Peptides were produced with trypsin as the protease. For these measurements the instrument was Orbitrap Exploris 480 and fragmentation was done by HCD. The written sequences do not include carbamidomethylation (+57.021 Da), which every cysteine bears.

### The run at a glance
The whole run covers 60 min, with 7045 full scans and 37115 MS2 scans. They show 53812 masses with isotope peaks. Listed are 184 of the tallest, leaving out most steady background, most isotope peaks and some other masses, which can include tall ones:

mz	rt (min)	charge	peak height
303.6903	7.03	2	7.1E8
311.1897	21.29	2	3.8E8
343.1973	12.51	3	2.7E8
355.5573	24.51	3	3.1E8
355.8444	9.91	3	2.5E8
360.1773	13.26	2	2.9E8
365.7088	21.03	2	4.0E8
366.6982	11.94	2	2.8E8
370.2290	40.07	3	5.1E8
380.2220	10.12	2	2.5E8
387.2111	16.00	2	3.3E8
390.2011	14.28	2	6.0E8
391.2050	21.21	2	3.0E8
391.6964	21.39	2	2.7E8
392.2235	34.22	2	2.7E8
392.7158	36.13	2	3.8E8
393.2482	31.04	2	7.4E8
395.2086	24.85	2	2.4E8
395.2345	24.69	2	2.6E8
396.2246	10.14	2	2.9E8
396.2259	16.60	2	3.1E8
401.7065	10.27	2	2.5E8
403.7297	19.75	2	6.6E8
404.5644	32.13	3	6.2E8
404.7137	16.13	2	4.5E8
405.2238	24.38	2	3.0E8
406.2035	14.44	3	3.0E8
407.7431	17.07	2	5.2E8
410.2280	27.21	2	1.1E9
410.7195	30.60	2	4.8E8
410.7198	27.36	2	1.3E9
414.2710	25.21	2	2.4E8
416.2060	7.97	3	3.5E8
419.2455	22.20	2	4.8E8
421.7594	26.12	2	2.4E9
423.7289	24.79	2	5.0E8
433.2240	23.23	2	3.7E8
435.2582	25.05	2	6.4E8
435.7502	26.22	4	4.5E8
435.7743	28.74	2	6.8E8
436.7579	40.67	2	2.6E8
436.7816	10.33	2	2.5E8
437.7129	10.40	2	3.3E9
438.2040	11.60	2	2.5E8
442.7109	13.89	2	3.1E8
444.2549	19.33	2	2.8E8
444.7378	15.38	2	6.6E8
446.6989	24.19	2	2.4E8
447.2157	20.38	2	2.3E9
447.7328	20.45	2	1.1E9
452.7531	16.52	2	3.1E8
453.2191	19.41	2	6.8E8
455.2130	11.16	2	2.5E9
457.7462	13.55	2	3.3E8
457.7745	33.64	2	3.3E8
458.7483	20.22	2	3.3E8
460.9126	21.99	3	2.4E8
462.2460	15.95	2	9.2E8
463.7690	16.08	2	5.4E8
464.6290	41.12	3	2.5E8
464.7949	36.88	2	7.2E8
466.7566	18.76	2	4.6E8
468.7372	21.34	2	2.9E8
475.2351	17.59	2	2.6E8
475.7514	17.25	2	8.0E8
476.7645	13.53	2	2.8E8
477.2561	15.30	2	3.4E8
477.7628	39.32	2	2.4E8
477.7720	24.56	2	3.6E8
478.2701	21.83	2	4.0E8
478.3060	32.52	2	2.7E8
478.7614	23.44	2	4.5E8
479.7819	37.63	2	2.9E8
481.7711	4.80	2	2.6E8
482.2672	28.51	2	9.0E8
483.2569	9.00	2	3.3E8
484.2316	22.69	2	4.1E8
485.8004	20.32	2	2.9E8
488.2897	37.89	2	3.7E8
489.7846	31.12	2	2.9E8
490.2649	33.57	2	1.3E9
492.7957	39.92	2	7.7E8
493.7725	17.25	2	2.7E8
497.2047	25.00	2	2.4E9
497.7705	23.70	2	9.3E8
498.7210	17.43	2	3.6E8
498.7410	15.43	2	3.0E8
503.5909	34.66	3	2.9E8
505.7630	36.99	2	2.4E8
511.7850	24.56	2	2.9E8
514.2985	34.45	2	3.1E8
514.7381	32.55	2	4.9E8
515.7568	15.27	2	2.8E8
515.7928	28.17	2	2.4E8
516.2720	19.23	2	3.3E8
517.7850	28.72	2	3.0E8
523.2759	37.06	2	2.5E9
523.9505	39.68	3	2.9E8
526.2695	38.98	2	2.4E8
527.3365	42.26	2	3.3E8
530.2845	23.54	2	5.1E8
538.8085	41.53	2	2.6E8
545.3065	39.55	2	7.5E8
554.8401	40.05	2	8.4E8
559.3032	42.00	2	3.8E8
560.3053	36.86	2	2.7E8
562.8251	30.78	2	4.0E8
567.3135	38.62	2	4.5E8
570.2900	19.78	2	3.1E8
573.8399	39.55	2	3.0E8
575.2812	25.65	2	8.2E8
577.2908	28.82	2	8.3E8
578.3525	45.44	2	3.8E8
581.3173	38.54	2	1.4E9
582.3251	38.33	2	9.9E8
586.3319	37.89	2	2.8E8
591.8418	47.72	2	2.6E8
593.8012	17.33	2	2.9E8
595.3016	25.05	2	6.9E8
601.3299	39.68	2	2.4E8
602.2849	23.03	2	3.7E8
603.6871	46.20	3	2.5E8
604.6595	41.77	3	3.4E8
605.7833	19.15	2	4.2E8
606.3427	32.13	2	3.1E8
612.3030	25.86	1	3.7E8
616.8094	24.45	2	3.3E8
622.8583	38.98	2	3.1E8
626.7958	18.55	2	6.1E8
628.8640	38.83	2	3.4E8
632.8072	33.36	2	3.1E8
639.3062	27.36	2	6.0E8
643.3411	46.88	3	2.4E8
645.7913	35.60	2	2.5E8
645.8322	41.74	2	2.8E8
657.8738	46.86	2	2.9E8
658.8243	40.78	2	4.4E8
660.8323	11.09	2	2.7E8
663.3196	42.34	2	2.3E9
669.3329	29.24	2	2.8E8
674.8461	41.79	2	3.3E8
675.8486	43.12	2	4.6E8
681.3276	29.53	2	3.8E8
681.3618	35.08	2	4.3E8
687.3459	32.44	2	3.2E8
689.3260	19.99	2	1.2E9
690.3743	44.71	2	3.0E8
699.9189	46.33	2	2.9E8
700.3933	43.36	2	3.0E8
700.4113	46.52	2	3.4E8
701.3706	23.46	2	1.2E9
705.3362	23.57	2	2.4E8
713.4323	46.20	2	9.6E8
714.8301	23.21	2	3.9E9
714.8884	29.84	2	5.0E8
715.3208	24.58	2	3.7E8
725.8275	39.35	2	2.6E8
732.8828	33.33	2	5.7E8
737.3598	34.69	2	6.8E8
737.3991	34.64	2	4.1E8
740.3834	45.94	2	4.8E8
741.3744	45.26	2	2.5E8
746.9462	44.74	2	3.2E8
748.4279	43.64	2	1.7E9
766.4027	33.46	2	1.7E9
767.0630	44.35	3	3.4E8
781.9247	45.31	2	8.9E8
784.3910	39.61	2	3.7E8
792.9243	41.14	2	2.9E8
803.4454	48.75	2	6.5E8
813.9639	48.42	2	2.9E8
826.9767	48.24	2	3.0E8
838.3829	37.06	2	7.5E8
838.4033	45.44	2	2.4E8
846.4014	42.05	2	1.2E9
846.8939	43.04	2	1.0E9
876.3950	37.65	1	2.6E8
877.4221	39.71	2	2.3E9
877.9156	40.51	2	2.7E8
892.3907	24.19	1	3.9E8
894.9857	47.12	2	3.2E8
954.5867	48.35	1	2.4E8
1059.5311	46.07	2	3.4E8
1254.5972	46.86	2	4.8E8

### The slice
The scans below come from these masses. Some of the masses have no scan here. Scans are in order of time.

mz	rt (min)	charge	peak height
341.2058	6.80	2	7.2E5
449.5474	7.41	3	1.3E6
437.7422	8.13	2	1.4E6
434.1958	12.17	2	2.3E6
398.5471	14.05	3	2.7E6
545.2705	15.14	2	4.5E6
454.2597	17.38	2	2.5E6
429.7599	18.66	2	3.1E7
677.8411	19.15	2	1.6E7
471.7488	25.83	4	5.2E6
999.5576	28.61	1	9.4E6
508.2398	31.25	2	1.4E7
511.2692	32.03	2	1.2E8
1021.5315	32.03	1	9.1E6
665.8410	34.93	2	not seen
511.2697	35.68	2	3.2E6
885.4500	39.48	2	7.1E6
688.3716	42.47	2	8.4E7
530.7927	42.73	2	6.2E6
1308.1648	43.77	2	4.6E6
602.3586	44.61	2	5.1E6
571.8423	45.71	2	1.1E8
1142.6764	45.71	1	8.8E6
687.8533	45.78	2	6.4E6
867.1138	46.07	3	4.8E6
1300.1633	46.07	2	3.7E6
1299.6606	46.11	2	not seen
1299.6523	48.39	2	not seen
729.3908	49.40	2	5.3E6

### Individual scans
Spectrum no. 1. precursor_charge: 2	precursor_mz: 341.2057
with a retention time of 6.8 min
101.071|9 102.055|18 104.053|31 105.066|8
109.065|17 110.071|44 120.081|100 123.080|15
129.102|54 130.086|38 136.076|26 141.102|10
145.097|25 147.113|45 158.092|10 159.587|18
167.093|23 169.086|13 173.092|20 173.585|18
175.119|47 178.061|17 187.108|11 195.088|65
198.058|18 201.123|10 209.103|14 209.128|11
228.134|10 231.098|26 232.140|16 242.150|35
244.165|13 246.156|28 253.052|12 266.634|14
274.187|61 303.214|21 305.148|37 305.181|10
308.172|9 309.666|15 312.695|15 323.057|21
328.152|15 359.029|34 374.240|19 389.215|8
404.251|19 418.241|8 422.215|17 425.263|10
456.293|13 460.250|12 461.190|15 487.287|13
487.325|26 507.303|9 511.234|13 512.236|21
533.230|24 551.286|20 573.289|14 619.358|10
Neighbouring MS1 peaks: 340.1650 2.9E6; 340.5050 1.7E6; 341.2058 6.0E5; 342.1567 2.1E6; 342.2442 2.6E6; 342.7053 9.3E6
Best hit: GHIGGIK, probability 95%
Interpreted peaks: 147.113 y1 +K, 374.240 y4 +GGI, 487.325 y5 +I, 244.165 y5++, 312.695 y6++ +H, 195.088 b2 +GH, 308.172 b3 +I, 422.215 b5 +GG, 129.102 y1-H2O, 130.086 y1-NH3, 167.093 a2, 228.134 internal IGG, 110.071 imm H

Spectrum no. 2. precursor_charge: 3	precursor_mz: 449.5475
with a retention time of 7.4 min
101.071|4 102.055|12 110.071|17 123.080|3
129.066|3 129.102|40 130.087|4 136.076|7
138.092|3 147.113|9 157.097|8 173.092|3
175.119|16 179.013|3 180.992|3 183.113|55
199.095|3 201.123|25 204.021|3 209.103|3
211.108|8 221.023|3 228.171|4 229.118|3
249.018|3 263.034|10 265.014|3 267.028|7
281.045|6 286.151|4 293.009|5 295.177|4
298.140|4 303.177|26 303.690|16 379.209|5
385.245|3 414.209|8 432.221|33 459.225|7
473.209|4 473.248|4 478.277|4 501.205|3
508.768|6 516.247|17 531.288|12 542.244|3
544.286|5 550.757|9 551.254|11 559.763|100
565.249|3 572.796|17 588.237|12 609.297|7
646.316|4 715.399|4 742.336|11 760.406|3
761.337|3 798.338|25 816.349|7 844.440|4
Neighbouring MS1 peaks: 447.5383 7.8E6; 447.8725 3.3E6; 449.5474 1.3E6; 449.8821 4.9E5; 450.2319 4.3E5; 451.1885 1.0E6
Best hit: EVSNRDDVEQR, probability 99%
Interpreted peaks: 175.119 y1 +R, 303.177 y2 +Q, 432.221 y3 +E, 531.288 y4 +V, 646.316 y5 +D, 761.337 y6 +D, 459.225 y7++ +R, 516.247 y8++ +N, 559.763 y9++ +S, 609.297 y10++ +V, 229.118 b2 +EV, 816.349 b7, 286.151 y2-NH3, 414.209 y3-H2O, 550.757 y9-H2O++, 551.254 y9-NH3++, 211.108 b2-H2O, 298.140 b3-H2O, 798.338 b7-H2O, 102.055 a1, 201.123 a2, 473.209 internal SNRD, 501.205 internal NRDD, 101.071 imm Q

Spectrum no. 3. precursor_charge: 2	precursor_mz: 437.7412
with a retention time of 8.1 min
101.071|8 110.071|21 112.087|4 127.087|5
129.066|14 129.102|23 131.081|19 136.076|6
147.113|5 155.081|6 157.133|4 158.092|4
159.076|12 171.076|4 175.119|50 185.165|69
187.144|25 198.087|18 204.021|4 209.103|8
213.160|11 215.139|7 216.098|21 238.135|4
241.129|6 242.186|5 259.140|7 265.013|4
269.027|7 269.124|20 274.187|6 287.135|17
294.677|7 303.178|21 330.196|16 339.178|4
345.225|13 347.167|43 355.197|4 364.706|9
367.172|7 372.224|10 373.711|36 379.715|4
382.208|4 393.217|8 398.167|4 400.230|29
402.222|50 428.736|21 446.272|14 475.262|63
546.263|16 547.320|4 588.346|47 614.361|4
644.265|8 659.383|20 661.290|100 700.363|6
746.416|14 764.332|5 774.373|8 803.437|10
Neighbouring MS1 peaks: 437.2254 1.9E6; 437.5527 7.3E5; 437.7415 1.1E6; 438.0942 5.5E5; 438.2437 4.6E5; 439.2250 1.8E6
Best hit: AGSALKGDR, probability 99%
Interpreted peaks: 175.119 y1 +R, 347.167 y3 +GD, 475.262 y4 +K, 238.135 y4++, 588.346 y5 +L, 294.677 y5++, 659.383 y6 +A, 330.196 y6++, 746.416 y7 +S, 373.711 y7++, 803.437 y8 +G, 402.222 y8++, 129.066 b2 +AG, 216.098 b3 +S, 287.135 b4 +A, 700.363 b8, 158.092 y1-NH3, 364.706 y7-H2O++, 393.217 y8-H2O++, 198.087 b3-H2O, 269.124 b4-H2O, 382.208 b5-H2O, 101.071 a2, 259.140 a4, 428.736 p-H2O++, 131.081 internal SA-CO, 159.076 internal SA, 242.186 internal LK, 112.087 imm R-NH3

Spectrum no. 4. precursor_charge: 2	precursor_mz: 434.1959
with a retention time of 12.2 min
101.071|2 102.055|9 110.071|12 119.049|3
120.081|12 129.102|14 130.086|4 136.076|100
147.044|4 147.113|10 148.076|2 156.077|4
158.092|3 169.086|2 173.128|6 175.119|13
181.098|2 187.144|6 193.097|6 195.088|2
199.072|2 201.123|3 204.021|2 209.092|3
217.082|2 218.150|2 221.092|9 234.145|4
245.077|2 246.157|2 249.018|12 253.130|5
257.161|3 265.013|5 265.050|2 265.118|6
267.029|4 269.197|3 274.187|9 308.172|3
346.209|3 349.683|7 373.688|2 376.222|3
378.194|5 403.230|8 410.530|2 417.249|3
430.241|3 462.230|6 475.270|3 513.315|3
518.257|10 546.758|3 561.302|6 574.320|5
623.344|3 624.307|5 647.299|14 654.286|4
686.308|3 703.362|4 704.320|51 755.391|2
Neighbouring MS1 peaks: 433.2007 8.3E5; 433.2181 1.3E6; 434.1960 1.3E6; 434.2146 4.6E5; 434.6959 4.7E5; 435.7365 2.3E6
Best hit: YGEDEVR, probability 99%
Interpreted peaks: 175.119 y1 +R, 274.187 y2 +V, 403.230 y3 +E, 518.257 y4 +D, 647.299 y5 +E, 704.320 y6 +G, 221.092 b2 +YG, 158.092 y1-NH3, 257.161 y2-NH3, 686.308 y6-H2O, 193.097 a2, 217.082 internal ED-CO, 245.077 internal ED, 102.055 imm E, 136.076 imm Y

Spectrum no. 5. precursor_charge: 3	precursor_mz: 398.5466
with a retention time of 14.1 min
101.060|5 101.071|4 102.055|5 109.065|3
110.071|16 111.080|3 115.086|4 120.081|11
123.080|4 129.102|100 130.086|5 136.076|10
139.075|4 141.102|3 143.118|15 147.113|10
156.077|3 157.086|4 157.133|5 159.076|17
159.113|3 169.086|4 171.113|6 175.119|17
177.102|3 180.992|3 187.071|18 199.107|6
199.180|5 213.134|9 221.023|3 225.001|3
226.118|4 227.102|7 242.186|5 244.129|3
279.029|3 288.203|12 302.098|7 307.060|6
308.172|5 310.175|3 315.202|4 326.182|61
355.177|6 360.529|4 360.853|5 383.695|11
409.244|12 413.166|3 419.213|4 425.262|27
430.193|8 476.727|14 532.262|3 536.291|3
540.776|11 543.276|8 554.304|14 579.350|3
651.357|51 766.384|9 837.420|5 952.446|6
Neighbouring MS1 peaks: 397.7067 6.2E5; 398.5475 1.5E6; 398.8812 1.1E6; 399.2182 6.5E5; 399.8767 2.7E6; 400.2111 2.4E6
Best hit: LKDADPEHLR, probability 99%
Interpreted peaks: 175.119 y1 +R, 288.203 y2 +L, 425.262 y3 +H, 213.134 y3++, 554.304 y4 +E, 651.357 y5 +P, 326.182 y5++, 766.384 y6 +D, 383.695 y6++, 837.420 y7 +A, 419.213 y7++, 952.446 y8 +D, 476.727 y8++, 540.776 y9++ +K, 360.853 y9+++, 242.186 b2 +LK, 543.276 b5 +DAD, 536.291 y4-H2O, 532.262 y9-NH3++, 159.076 internal DA-CO, 187.071 internal DA, 199.107 internal PE-CO, 227.102 internal PE, 244.129 internal KD, 302.098 internal DAD, 413.166 internal ADPE, 430.193 internal KDAD, 102.055 imm E, 110.071 imm H

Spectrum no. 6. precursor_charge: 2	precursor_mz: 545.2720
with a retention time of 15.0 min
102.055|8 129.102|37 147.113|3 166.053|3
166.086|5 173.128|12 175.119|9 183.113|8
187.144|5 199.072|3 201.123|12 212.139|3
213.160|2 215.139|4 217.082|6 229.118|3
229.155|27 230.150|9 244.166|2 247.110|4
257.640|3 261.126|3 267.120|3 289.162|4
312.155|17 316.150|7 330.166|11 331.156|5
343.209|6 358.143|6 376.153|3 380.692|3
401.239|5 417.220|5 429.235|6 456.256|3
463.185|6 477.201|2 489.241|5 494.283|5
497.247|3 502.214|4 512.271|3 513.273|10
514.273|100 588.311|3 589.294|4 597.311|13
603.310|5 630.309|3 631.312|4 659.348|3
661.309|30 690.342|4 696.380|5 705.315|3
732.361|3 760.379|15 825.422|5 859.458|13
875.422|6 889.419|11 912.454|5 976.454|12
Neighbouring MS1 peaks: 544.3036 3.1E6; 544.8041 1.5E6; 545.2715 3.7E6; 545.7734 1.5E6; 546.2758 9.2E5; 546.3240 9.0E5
Best hit: LSEVM[Oxidation]PGAGGR, probability 99%
Interpreted peaks: 175.119 y1 +R, 289.162 y3 +GG, 417.220 y5 +GA, 514.273 y6 +P, 257.640 y6++, 661.309 y7 +M[Oxidation], 331.156 y7++, 760.379 y8 +V, 380.692 y8++, 889.419 y9 +E, 976.454 y10 +S, 201.123 b2 +LS, 330.166 b3 +E, 429.235 b4 +V, 497.247 y6-NH3, 597.311 y7-CH4SO, 696.380 y8-CH4SO, 825.422 y9-CH4SO, 912.454 y10-CH4SO, 183.113 b2-H2O, 312.155 b3-H2O, 512.271 b5-CH4SO, 173.128 a2, 401.239 a4, 513.273 p-CH4SO++, 199.072 internal SE-H2O, 217.082 internal SE, 229.118 internal EV, 247.110 internal VM[Oxidation], 316.150 internal SEV, 358.143 internal EVM[Oxidation]-H2O, 376.153 internal EVM[Oxidation], 463.185 internal SEVM[Oxidation], 102.055 imm E

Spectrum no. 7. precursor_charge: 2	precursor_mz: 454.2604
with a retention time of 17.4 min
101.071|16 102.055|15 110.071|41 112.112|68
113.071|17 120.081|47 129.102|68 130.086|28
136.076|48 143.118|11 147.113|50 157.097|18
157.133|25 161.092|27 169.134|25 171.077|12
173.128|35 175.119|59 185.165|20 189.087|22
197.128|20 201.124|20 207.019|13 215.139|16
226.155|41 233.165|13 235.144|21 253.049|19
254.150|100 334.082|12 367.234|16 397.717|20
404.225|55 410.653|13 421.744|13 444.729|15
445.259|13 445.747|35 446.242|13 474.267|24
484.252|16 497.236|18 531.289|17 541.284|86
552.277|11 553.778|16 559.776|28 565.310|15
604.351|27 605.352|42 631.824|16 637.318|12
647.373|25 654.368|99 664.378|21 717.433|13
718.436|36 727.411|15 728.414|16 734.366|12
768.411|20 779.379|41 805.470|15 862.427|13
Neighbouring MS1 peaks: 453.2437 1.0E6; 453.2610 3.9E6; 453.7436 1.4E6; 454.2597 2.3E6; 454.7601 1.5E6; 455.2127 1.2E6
Best hit: [Delta:H(2)C(2)]-INLHTQR, probability 85%
Interpreted peaks: 175.119 y1 +R, 404.225 y3 +TQ, 541.284 y4 +H, 654.368 y5 +L, 768.411 y6 +N, 254.150 b2 +[Delta:H(2)C(2)]-IN, 367.234 b3 +L, 112.112 a1, 226.155 a2, 445.259 p-H2O++, 445.747 p-NH3++, 101.071 imm Q, 110.071 imm H

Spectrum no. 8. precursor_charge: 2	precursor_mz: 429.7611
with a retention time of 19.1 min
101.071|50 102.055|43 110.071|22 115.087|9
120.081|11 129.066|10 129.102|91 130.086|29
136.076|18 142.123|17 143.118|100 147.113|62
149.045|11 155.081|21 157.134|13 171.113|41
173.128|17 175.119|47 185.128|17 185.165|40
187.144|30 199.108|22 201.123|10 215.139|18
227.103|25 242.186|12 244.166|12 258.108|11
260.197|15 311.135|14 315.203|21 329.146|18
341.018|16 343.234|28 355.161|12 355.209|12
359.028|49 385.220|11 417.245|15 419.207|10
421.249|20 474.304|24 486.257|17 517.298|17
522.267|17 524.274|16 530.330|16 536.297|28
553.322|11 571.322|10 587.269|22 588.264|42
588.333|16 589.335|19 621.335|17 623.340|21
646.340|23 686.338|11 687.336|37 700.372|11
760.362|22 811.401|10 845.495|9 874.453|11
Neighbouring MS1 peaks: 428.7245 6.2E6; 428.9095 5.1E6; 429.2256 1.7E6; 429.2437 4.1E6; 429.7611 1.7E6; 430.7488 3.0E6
Best hit: RLDSVLR, probability 90%
Interpreted peaks: 175.119 y1 +R, 474.304 y4 +SVL, 589.335 y5 +D, 385.220 b3 +RLD, 571.322 b5 +SV, 421.249 p-NH3++

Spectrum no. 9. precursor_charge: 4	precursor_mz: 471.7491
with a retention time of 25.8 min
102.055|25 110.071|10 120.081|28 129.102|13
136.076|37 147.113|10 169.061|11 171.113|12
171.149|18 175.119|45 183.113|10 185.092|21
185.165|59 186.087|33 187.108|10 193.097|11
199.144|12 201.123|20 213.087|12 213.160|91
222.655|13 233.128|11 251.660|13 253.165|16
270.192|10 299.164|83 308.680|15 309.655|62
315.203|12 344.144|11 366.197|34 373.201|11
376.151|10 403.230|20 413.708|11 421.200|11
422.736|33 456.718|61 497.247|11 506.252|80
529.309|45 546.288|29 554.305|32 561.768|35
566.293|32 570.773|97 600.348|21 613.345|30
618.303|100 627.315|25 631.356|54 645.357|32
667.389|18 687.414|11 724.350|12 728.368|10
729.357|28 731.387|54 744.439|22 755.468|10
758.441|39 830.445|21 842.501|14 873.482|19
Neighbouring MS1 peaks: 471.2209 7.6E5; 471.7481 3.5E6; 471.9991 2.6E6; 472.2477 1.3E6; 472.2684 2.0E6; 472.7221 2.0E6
Best hit: IRPYTLEVAEDHRER, probability 99%
Interpreted peaks: 175.119 y1 +R, 299.164 y4++ +HRE, 421.200 y6++ +ED, 456.718 y7++ +A, 506.252 y8++ +V, 570.773 y9++ +E, 627.315 y10++ +L, 270.192 b2 +IR, 631.356 b5 +PYT, 744.439 b6 +L, 873.482 b7 +E, 497.247 y8-H2O++, 561.768 y9-H2O++, 253.165 b2-NH3, 613.345 b5-H2O, 171.113 internal VA, 102.055 imm E, 110.071 imm H, 136.076 imm Y

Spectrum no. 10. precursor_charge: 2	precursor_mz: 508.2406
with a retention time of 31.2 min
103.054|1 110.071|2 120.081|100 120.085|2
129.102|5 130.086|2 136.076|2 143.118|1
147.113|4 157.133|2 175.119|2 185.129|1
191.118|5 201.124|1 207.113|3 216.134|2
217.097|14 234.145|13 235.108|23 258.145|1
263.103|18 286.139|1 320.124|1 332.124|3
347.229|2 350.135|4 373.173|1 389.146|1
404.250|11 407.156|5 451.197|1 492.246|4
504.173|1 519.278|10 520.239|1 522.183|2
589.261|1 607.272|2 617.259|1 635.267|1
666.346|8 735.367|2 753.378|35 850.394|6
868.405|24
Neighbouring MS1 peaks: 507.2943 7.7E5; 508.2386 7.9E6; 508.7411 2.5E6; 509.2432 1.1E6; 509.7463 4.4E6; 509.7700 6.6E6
Best hit: FDSFDGISK, probability 99%
Interpreted peaks: 147.113 y1 +K, 234.145 y2 +S, 347.229 y3 +I, 404.250 y4 +G, 519.278 y5 +D, 666.346 y6 +F, 753.378 y7 +S, 868.405 y8 +D, 263.103 b2 +FD, 350.135 b3 +S, 129.102 y1-H2O, 130.086 y1-NH3, 216.134 y2-H2O, 735.367 y7-H2O, 850.394 y8-H2O, 332.124 b3-H2O, 235.108 a2, 201.124 internal IS, 258.145 internal GIS, 286.139 internal DGI, 320.124 internal FDG, 373.173 internal DGIS, 407.156 internal SFDG, 120.081 imm F

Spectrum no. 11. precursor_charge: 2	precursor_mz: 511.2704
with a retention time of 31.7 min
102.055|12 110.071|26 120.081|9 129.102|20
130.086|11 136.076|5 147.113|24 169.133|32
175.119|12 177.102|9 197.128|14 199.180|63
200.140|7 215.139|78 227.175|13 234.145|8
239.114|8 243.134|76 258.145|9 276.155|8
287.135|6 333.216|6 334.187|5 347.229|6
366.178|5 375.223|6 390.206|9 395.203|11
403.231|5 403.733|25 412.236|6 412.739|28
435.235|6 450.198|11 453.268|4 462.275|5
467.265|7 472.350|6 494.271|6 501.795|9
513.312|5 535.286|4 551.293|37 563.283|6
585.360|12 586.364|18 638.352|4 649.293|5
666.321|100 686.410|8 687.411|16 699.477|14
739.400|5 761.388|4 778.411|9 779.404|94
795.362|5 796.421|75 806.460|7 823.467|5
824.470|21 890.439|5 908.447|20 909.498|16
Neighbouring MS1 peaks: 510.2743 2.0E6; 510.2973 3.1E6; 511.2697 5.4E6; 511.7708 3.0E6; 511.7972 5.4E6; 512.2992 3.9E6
Best hit: LEIN[Deamidated]GVGYR, probability 99%
Interpreted peaks: 175.119 y1 +R, 395.203 y3 +GY, 494.271 y4 +V, 551.293 y5 +G, 666.321 y6 +N[Deamidated], 779.404 y7 +I, 390.206 y7++, 908.447 y8 +E, 243.134 b2 +LE, 649.293 y6-NH3, 890.439 y8-H2O, 215.139 a2, 102.055 imm E, 136.076 imm Y

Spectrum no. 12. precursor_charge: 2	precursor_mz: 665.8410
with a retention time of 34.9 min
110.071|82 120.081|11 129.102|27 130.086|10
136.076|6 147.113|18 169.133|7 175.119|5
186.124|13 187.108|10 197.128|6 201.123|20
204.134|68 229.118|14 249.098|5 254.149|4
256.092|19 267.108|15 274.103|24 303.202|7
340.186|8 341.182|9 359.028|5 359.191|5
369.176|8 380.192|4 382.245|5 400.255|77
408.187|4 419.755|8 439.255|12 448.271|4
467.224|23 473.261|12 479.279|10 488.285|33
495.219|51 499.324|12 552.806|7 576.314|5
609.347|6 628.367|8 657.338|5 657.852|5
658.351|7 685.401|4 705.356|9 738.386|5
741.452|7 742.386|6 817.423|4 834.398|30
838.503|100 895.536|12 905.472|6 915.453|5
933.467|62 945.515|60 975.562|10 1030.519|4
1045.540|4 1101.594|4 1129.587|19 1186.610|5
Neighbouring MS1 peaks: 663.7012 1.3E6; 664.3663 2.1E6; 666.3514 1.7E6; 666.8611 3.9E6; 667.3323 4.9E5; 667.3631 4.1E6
Best hit: unidentified

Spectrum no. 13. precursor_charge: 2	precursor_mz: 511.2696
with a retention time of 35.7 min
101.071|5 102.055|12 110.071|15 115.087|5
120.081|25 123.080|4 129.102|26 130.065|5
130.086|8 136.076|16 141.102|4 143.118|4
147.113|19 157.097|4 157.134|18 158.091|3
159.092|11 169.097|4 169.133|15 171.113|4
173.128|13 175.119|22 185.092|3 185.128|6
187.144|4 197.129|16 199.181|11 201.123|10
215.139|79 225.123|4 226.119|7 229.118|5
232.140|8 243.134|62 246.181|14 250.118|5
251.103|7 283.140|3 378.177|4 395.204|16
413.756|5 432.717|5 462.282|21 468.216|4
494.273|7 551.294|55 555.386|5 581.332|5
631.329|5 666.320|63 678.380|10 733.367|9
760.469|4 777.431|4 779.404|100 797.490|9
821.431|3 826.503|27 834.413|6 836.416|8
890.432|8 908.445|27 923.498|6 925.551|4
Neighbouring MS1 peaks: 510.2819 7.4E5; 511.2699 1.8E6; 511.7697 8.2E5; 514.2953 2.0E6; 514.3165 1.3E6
The same precursor as scan 11, but 4 min later. The peaks in common include scan 11's b2, y1, y3, y4, y5, y6, y7 and y8.
Best hit: LEIN[Deamidated]GVGYR, probability 99%
Interpreted peaks: 175.119 y1 +R, 395.204 y3 +GY, 494.273 y4 +V, 551.294 y5 +G, 666.320 y6 +N[Deamidated], 779.404 y7 +I, 908.445 y8 +E, 243.134 b2 +LE, 158.091 y1-NH3, 378.177 y3-NH3, 890.432 y8-H2O, 225.123 b2-H2O, 215.139 a2, 129.102 internal GV-CO, 157.097 internal GV, 201.123 internal IN[Deamidated]-CO, 229.118 internal IN[Deamidated], 102.055 imm E, 136.076 imm Y

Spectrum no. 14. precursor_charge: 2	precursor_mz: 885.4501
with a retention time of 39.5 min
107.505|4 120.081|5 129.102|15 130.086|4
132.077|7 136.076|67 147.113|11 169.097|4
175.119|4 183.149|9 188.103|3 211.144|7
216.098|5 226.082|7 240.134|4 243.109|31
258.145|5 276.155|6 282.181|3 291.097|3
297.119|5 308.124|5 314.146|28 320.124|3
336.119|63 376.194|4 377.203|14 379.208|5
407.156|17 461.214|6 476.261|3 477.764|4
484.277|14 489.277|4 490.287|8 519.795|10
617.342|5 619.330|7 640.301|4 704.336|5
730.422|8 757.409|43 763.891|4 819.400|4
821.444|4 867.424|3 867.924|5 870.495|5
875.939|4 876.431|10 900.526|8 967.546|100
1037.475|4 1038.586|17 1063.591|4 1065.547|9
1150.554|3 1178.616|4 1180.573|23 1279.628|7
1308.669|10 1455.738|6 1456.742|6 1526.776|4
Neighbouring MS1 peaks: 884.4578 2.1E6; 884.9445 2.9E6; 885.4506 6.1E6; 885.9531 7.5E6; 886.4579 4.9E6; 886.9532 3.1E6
Best hit: NQAFKN[Deamidated]GEFIEITEK at M+1, probability 90%
Interpreted peaks: 147.113 y1 +K, 276.155 y2 +E, 377.203 y3 +T, 490.287 y4 +I, 619.330 y5 +E, 1065.547 y9, 1180.573 y10 +N[Deamidated], 1308.669 y11 +K, 1455.738 y12 +F, 1526.776 y13 +A, 763.891 y13++, 243.109 b2 +NQ, 314.146 b3 +A, 461.214 b4 +F, 704.336 b6 +KN[Deamidated], 1037.475 b9 +GEF, 1150.554 b10 +I, 640.301 b11++ +E, 129.102 y1-H2O, 130.086 y1-NH3, 258.145 y2-H2O, 819.400 y14-NH3++, 226.082 b2-NH3, 297.119 b3-NH3, 875.939 p-H2O++, 876.431 p-NH3++, 120.081 imm F, 1456.742 y12 isotope

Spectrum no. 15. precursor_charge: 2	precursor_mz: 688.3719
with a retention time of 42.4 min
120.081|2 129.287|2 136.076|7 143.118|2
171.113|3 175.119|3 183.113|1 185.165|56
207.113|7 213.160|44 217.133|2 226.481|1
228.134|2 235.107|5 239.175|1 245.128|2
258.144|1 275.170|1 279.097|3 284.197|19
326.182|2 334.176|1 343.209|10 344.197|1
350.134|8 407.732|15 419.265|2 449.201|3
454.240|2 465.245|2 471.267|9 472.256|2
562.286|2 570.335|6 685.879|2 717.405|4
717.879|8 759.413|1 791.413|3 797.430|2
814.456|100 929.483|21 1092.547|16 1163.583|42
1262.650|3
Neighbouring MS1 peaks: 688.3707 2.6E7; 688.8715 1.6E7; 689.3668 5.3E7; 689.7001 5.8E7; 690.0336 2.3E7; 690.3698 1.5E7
Best hit: IVAYDPFVQPAR, probability 99%
Interpreted peaks: 175.119 y1 +R, 343.209 y3 +PA, 471.267 y4 +Q, 570.335 y5 +V, 717.405 y6 +F, 814.456 y7 +P, 407.732 y7++, 929.483 y8 +D, 465.245 y8++, 1092.547 y9 +Y, 1163.583 y10 +A, 1262.650 y11 +V, 213.160 b2 +IV, 284.197 b3 +A, 562.286 b5 +YD, 326.182 y3-NH3, 454.240 y4-NH3, 797.430 y7-NH3, 185.165 a2, 143.118 internal VA-CO, 171.113 internal VA, 207.113 internal AY-CO, 217.133 internal PF-CO, 228.134 internal VQ, 235.107 internal AY, 245.128 internal PF, 279.097 internal YD, 334.176 internal VAY, 344.197 internal PFV, 350.134 internal AYD, 449.201 internal VAYD, 472.256 internal PFVQ, 120.081 imm F, 136.076 imm Y

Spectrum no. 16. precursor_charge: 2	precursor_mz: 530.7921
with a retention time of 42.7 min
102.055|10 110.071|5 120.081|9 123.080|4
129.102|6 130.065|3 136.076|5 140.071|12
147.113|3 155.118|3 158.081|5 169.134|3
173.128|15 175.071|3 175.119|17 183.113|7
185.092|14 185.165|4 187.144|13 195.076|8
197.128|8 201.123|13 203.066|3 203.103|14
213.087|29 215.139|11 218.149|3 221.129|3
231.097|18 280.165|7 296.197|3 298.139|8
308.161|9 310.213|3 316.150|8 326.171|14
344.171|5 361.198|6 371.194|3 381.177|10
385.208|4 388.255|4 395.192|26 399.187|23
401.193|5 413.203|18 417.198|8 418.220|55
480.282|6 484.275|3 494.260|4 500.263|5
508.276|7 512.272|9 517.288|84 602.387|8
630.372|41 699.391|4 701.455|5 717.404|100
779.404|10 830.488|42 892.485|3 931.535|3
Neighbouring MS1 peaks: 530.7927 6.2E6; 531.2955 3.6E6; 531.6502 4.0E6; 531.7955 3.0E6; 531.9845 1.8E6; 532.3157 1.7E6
Best hit: ETLSIVGWR, probability 99%
Interpreted peaks: 175.119 y1 +R, 361.198 y2 +W, 418.220 y3 +G, 517.288 y4 +V, 630.372 y5 +I, 717.404 y6 +S, 830.488 y7 +L, 931.535 y8 +T, 231.097 b2 +ET, 344.171 y2-NH3, 401.193 y3-NH3, 500.263 y4-NH3, 699.391 y6-H2O, 213.087 b2-H2O, 326.171 b3-H2O, 413.203 b4-H2O, 102.055 a1, 203.103 a2, 173.128 internal LS-CO, 183.113 internal LS-H2O, 187.144 internal TL-CO, 197.128 internal TL-H2O, 201.123 internal LS, 215.139 internal TL

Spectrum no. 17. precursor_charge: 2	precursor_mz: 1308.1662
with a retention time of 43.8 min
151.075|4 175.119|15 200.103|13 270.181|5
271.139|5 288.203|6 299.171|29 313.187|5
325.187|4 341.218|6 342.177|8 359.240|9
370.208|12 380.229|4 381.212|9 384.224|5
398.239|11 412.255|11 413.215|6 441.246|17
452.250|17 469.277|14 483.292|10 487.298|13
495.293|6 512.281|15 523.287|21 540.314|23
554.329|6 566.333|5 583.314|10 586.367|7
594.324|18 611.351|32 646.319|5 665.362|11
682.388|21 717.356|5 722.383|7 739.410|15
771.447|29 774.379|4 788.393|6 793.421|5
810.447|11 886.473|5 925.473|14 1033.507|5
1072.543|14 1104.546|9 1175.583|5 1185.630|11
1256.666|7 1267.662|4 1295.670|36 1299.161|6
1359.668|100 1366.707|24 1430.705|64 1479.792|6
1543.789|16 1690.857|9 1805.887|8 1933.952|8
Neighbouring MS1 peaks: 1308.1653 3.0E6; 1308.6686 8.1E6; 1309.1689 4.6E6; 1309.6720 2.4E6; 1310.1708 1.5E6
Best hit: QAVVAAAAGADFIAPSAAM[Oxidation]DGQVQAIR, probability 99%
Interpreted peaks: 175.119 y1 +R, 288.203 y2 +I, 359.240 y3 +A, 487.298 y4 +Q, 586.367 y5 +V, 771.447 y7 +GQ, 886.473 y8 +D, 1033.507 y9 +M[Oxidation], 1104.546 y10 +A, 1175.583 y11 +A, 1359.668 y13 +PS, 1430.705 y14 +A, 1543.789 y15 +I, 1690.857 y16 +F, 1805.887 y17 +D, 1933.952 y19 +GA, 200.103 b2 +QA, 299.171 b3 +V, 398.239 b4 +V, 469.277 b5 +A, 540.314 b6 +A, 611.351 b7 +A, 682.388 b8 +A, 739.410 b9 +G, 810.447 b10 +A, 925.473 b11 +D, 1072.543 b12 +F, 1185.630 b13 +I, 1256.666 b14 +A, 1295.670 y13-CH4SO, 1366.707 y14-CH4SO, 1479.792 y15-CH4SO, 380.229 b4-H2O, 381.212 b4-NH3, 452.250 b5-NH3, 523.287 b6-NH3, 594.324 b7-NH3, 665.362 b8-NH3, 722.383 b9-NH3, 793.421 b10-NH3, 1299.161 p-H2O++, 270.181 internal AVV, 271.139 internal AAAG, 313.187 internal QAI, 341.218 internal AVVA, 412.255 internal VQAI, 413.215 internal GQVQ

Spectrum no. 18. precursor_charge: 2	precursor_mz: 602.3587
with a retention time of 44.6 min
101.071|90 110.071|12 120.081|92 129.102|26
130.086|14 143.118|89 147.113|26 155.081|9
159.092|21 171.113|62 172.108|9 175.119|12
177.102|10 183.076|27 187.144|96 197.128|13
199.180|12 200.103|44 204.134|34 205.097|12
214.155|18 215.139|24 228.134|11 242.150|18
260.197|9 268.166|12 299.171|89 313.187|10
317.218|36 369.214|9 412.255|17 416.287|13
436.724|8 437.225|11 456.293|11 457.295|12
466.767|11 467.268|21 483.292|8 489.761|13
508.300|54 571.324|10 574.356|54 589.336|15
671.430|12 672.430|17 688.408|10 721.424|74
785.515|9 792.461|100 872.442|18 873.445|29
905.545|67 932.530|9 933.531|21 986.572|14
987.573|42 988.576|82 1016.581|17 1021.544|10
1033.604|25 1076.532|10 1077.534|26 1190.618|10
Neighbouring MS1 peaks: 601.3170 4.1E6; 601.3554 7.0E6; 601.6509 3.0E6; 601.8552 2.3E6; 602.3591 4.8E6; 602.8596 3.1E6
Best hit: AVQLAFGTVLGK, probability 99%
Interpreted peaks: 147.113 y1 +K, 204.134 y2 +G, 317.218 y3 +L, 416.287 y4 +V, 574.356 y6 +GT, 721.424 y7 +F, 792.461 y8 +A, 905.545 y9 +L, 1033.604 y10 +Q, 171.113 b2 +AV, 299.171 b3 +Q, 412.255 b4 +L, 483.292 b5 +A, 129.102 y1-H2O, 130.086 y1-NH3, 1016.581 y10-NH3, 508.300 y10-H2O++, 143.118 a2, 177.102 internal FG-CO, 205.097 internal FG, 214.155 internal QL-CO, 228.134 internal VQ, 242.150 internal QL, 313.187 internal QLA, 101.071 imm Q, 120.081 imm F

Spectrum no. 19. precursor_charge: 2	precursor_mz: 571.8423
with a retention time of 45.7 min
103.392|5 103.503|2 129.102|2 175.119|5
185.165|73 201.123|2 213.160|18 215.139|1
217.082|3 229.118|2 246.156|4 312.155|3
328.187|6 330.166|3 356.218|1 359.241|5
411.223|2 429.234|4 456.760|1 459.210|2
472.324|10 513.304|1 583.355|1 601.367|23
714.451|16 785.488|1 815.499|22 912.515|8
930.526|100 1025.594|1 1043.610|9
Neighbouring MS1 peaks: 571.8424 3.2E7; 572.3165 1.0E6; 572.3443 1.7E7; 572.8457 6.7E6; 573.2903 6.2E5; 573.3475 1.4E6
Best hit: VIDTLELLAR, probability 99%
Interpreted peaks: 175.119 y1 +R, 246.156 y2 +A, 359.241 y3 +L, 472.324 y4 +L, 601.367 y5 +E, 714.451 y6 +L, 815.499 y7 +T, 930.526 y8 +D, 1043.610 y9 +I, 213.160 b2 +VI, 328.187 b3 +D, 429.234 b4 +T, 583.355 y5-H2O, 912.515 y8-H2O, 456.760 y8-H2O++, 1025.594 y9-H2O, 513.304 y9-H2O++, 411.223 b4-H2O, 185.165 a2, 201.123 internal ID-CO, 215.139 internal TL, 217.082 internal DT, 229.118 internal ID, 312.155 internal IDT-H2O, 330.166 internal IDT, 356.218 internal LEL, 459.210 internal DTLE

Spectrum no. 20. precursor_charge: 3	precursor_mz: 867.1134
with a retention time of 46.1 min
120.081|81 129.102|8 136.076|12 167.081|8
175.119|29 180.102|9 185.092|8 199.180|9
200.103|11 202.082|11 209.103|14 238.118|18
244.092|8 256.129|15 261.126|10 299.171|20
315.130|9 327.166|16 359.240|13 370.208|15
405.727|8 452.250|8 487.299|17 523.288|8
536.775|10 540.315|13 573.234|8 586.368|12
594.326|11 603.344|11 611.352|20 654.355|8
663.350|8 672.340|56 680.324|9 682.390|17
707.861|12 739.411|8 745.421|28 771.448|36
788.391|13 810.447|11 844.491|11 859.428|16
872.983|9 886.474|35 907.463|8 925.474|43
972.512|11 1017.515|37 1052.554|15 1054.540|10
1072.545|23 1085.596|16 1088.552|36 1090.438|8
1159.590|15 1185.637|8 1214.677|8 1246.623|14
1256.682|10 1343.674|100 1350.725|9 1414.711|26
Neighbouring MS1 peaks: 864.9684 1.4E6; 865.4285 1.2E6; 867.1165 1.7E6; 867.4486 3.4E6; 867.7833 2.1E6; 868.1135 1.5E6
Against scan 17, the neutral mass is about 16.00 Da lighter. Shared peaks include that scan's b12, b13, y1, y3, y4, y5, y7 and y8. Moved by the same mass: that scan's y9 to 1017.515, y10 to 1088.552, y11 to 1159.590, y13 to 1343.674, y14 to 1414.711.
Best hit: QAVVAAAAGADFIAPSAAMDGQVQAIR, probability 99%
Interpreted peaks: 175.119 y1 +R, 359.240 y3 +AI, 487.299 y4 +Q, 586.368 y5 +V, 771.448 y7 +GQ, 886.474 y8 +D, 1017.515 y9 +M, 1088.552 y10 +A, 1159.590 y11 +A, 1246.623 y12 +S, 1343.674 y13 +P, 672.340 y13++, 1414.711 y14 +A, 707.861 y14++, 200.103 b2 +QA, 299.171 b3 +V, 540.315 b6 +VAA, 611.352 b7 +A, 682.390 b8 +A, 739.411 b9 +G, 810.447 b10 +A, 925.474 b11 +D, 1072.545 b12 +F, 1185.637 b13 +I, 452.250 b5-NH3, 523.288 b6-NH3, 594.326 b7-NH3, 907.463 b11-H2O, 1054.540 b12-H2O, 167.081 internal PS-H2O, 185.092 internal PS, 238.118 internal APS-H2O, 244.092 internal GAD, 256.129 internal APS, 315.130 internal AGAD, 327.166 internal APSA, 573.234 internal PSAAMD, 120.081 imm F

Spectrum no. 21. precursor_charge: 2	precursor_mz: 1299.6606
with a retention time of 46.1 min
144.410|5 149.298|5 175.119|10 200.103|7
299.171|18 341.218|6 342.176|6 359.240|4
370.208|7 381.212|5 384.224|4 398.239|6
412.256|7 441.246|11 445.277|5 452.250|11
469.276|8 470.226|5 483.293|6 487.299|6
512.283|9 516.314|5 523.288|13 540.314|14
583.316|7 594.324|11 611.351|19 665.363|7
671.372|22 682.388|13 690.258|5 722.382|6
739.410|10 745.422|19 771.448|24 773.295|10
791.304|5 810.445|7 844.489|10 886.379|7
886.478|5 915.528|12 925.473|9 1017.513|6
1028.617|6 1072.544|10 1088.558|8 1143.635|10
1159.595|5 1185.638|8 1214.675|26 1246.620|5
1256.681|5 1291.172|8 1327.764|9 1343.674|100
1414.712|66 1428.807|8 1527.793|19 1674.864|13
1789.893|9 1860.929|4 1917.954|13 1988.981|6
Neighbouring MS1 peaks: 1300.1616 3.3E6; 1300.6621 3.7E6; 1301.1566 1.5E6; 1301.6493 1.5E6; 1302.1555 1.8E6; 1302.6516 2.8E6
Compared with scan 17, the neutral mass is about 17.01 Da lighter. Recurring here: that scan's y1, y3, y4, y7 and y8. Moved by the same mass: scan 17's b8 to 665.363, b9 to 722.382.
Best hit: [Gln->pyro-Glu]-QAVVAAAAGADFIAP[Oxidation]SAAMDGQVQAIR, probability 80% / [Gln->pyro-Glu]-QAVVAAAAGADFIAPSAAM[Oxidation]DGQVQAIR, probability 10%
Positional isomers that this scan does not fully resolve.
Interpreted peaks, assuming the first: 175.119 y1 +R, 359.240 y3 +AI, 487.299 y4 +Q, 771.448 y7 +GQV, 886.478 y8 +D, 1017.513 y9 +M, 1088.558 y10 +A, 1159.595 y11 +A, 1246.620 y12 +S, 381.212 b4, 452.250 b5 +A, 523.288 b6 +A, 594.324 b7 +A, 665.363 b8 +A, 722.382 b9 +G

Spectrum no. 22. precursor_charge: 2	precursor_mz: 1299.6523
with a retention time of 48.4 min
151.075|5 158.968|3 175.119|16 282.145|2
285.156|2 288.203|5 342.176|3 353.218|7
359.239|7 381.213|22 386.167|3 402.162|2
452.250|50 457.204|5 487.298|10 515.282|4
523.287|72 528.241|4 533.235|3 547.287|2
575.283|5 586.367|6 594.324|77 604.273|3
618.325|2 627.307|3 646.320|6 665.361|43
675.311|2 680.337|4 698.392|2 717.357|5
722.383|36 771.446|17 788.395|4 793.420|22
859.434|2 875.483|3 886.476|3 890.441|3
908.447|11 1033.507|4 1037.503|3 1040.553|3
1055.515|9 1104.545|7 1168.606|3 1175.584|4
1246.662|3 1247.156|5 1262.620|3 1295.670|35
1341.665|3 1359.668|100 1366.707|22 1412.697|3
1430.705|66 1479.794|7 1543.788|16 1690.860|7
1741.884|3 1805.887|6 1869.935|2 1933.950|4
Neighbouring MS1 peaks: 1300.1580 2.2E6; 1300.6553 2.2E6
Against scan 17, this peptide measures about 17.03 Da lighter. The peaks in common include that scan's y10, y11, y13, y14, y15, y16, y17 and y19. Shifted by that mass: that scan's b3 to 282.145, b4 to 381.213, b5 to 452.250, b6 to 523.287, b7 to 594.324.
Best hit: [Gln->pyro-Glu]-QAVVAAAAGADFIAPSAAM[Oxidation]DGQVQAIR, probability 99%
Interpreted peaks: 175.119 y1 +R, 288.203 y2 +I, 359.239 y3 +A, 487.298 y4 +Q, 586.367 y5 +V, 771.446 y7 +GQ, 886.476 y8 +D, 1033.507 y9 +M[Oxidation], 1104.545 y10 +A, 1175.584 y11 +A, 1262.620 y12 +S, 1359.668 y13 +P, 680.337 y13++, 1430.705 y14 +A, 1543.788 y15 +I, 1690.860 y16 +F, 1805.887 y17 +D, 1933.950 y19 +GA, 282.145 b3 +[Gln->pyro-Glu]-QAV, 381.213 b4 +V, 452.250 b5 +A, 523.287 b6 +A, 594.324 b7 +A, 665.361 b8 +A, 722.383 b9 +G, 793.420 b10 +A, 908.447 b11 +D, 1055.515 b12 +F, 1168.606 b13 +I, 1040.553 y10-CH4SO, 1295.670 y13-CH4SO, 1341.665 y13-H2O, 1366.707 y14-CH4SO, 1412.697 y14-H2O, 1479.794 y15-CH4SO, 1741.884 y17-CH4SO, 1869.935 y19-CH4SO, 890.441 b11-H2O, 1037.503 b12-H2O, 353.218 a4, 285.156 internal GQV

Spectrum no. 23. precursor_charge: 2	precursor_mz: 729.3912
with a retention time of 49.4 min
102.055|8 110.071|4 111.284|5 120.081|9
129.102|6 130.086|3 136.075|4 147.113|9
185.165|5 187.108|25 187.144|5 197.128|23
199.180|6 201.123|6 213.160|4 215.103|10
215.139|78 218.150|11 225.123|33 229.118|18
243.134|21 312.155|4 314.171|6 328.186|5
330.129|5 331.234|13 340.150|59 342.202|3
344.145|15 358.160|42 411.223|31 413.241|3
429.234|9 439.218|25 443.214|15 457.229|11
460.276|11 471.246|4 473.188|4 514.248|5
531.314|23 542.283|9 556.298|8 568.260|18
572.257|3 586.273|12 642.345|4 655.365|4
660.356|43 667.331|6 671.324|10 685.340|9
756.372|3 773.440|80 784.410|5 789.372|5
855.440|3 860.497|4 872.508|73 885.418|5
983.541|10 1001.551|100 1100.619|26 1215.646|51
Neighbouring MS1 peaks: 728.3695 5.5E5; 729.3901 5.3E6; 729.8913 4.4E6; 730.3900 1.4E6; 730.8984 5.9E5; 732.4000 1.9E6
Best hit: ELDVEVIEAELAK, probability 99%
Interpreted peaks: 147.113 y1 +K, 218.150 y2 +A, 331.234 y3 +L, 460.276 y4 +E, 531.314 y5 +A, 660.356 y6 +E, 773.440 y7 +I, 872.508 y8 +V, 1001.551 y9 +E, 1100.619 y10 +V, 1215.646 y11 +D, 243.134 b2 +EL, 358.160 b3 +D, 457.229 b4 +V, 586.273 b5 +E, 685.340 b6 +V, 129.102 y1-H2O, 130.086 y1-NH3, 201.123 y2-NH3, 642.345 y6-H2O, 983.541 y9-H2O, 225.123 b2-H2O, 340.150 b3-H2O, 439.218 b4-H2O, 568.260 b5-H2O, 667.331 b6-H2O, 102.055 a1, 215.139 a2, 429.234 a4, 185.165 internal VI-CO, 187.108 internal DV-CO, 213.160 internal VI, 215.103 internal DV, 229.118 internal LD, 314.171 internal IEA, 328.186 internal LDV, 330.129 internal EAE, 342.202 internal EVI, 344.145 internal DVE, 413.241 internal VIEA, 443.214 internal DVEV, 471.246 internal EVIE

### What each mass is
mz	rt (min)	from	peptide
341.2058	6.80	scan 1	GHIGGIK
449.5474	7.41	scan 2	EVSNRDDVEQR
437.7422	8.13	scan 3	AGSALKGDR
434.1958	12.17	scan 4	YGEDEVR
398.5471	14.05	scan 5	LKDADPEHLR
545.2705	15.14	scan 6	LSEVM[Oxidation]PGAGGR
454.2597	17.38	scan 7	[Delta:H(2)C(2)]-INLHTQR
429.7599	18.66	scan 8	RLDSVLR
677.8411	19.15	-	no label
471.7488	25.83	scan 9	IRPYTLEVAEDHRER
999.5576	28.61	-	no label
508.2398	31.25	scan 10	FDSFDGISK
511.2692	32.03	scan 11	LEIN[Deamidated]GVGYR
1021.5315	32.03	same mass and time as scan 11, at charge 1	LEIN[Deamidated]GVGYR
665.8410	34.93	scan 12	no label
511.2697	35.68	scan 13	LEIN[Deamidated]GVGYR
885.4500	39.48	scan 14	NQAFKN[Deamidated]GEFIEITEK at M+1
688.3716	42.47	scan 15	IVAYDPFVQPAR
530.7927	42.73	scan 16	ETLSIVGWR
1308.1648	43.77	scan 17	QAVVAAAAGADFIAPSAAM[Oxidation]DGQVQAIR
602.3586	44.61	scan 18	AVQLAFGTVLGK
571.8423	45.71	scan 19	VIDTLELLAR
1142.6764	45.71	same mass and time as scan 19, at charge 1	VIDTLELLAR
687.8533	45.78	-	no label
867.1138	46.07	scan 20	QAVVAAAAGADFIAPSAAMDGQVQAIR
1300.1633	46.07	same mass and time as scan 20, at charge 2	QAVVAAAAGADFIAPSAAMDGQVQAIR
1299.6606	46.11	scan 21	[Gln->pyro-Glu]-QAVVAAAAGADFIAP[Oxidation]SAAMDGQVQAIR (site uncertain)
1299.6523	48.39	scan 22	[Gln->pyro-Glu]-QAVVAAAAGADFIAPSAAM[Oxidation]DGQVQAIR
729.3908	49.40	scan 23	ELDVEVIEAELAK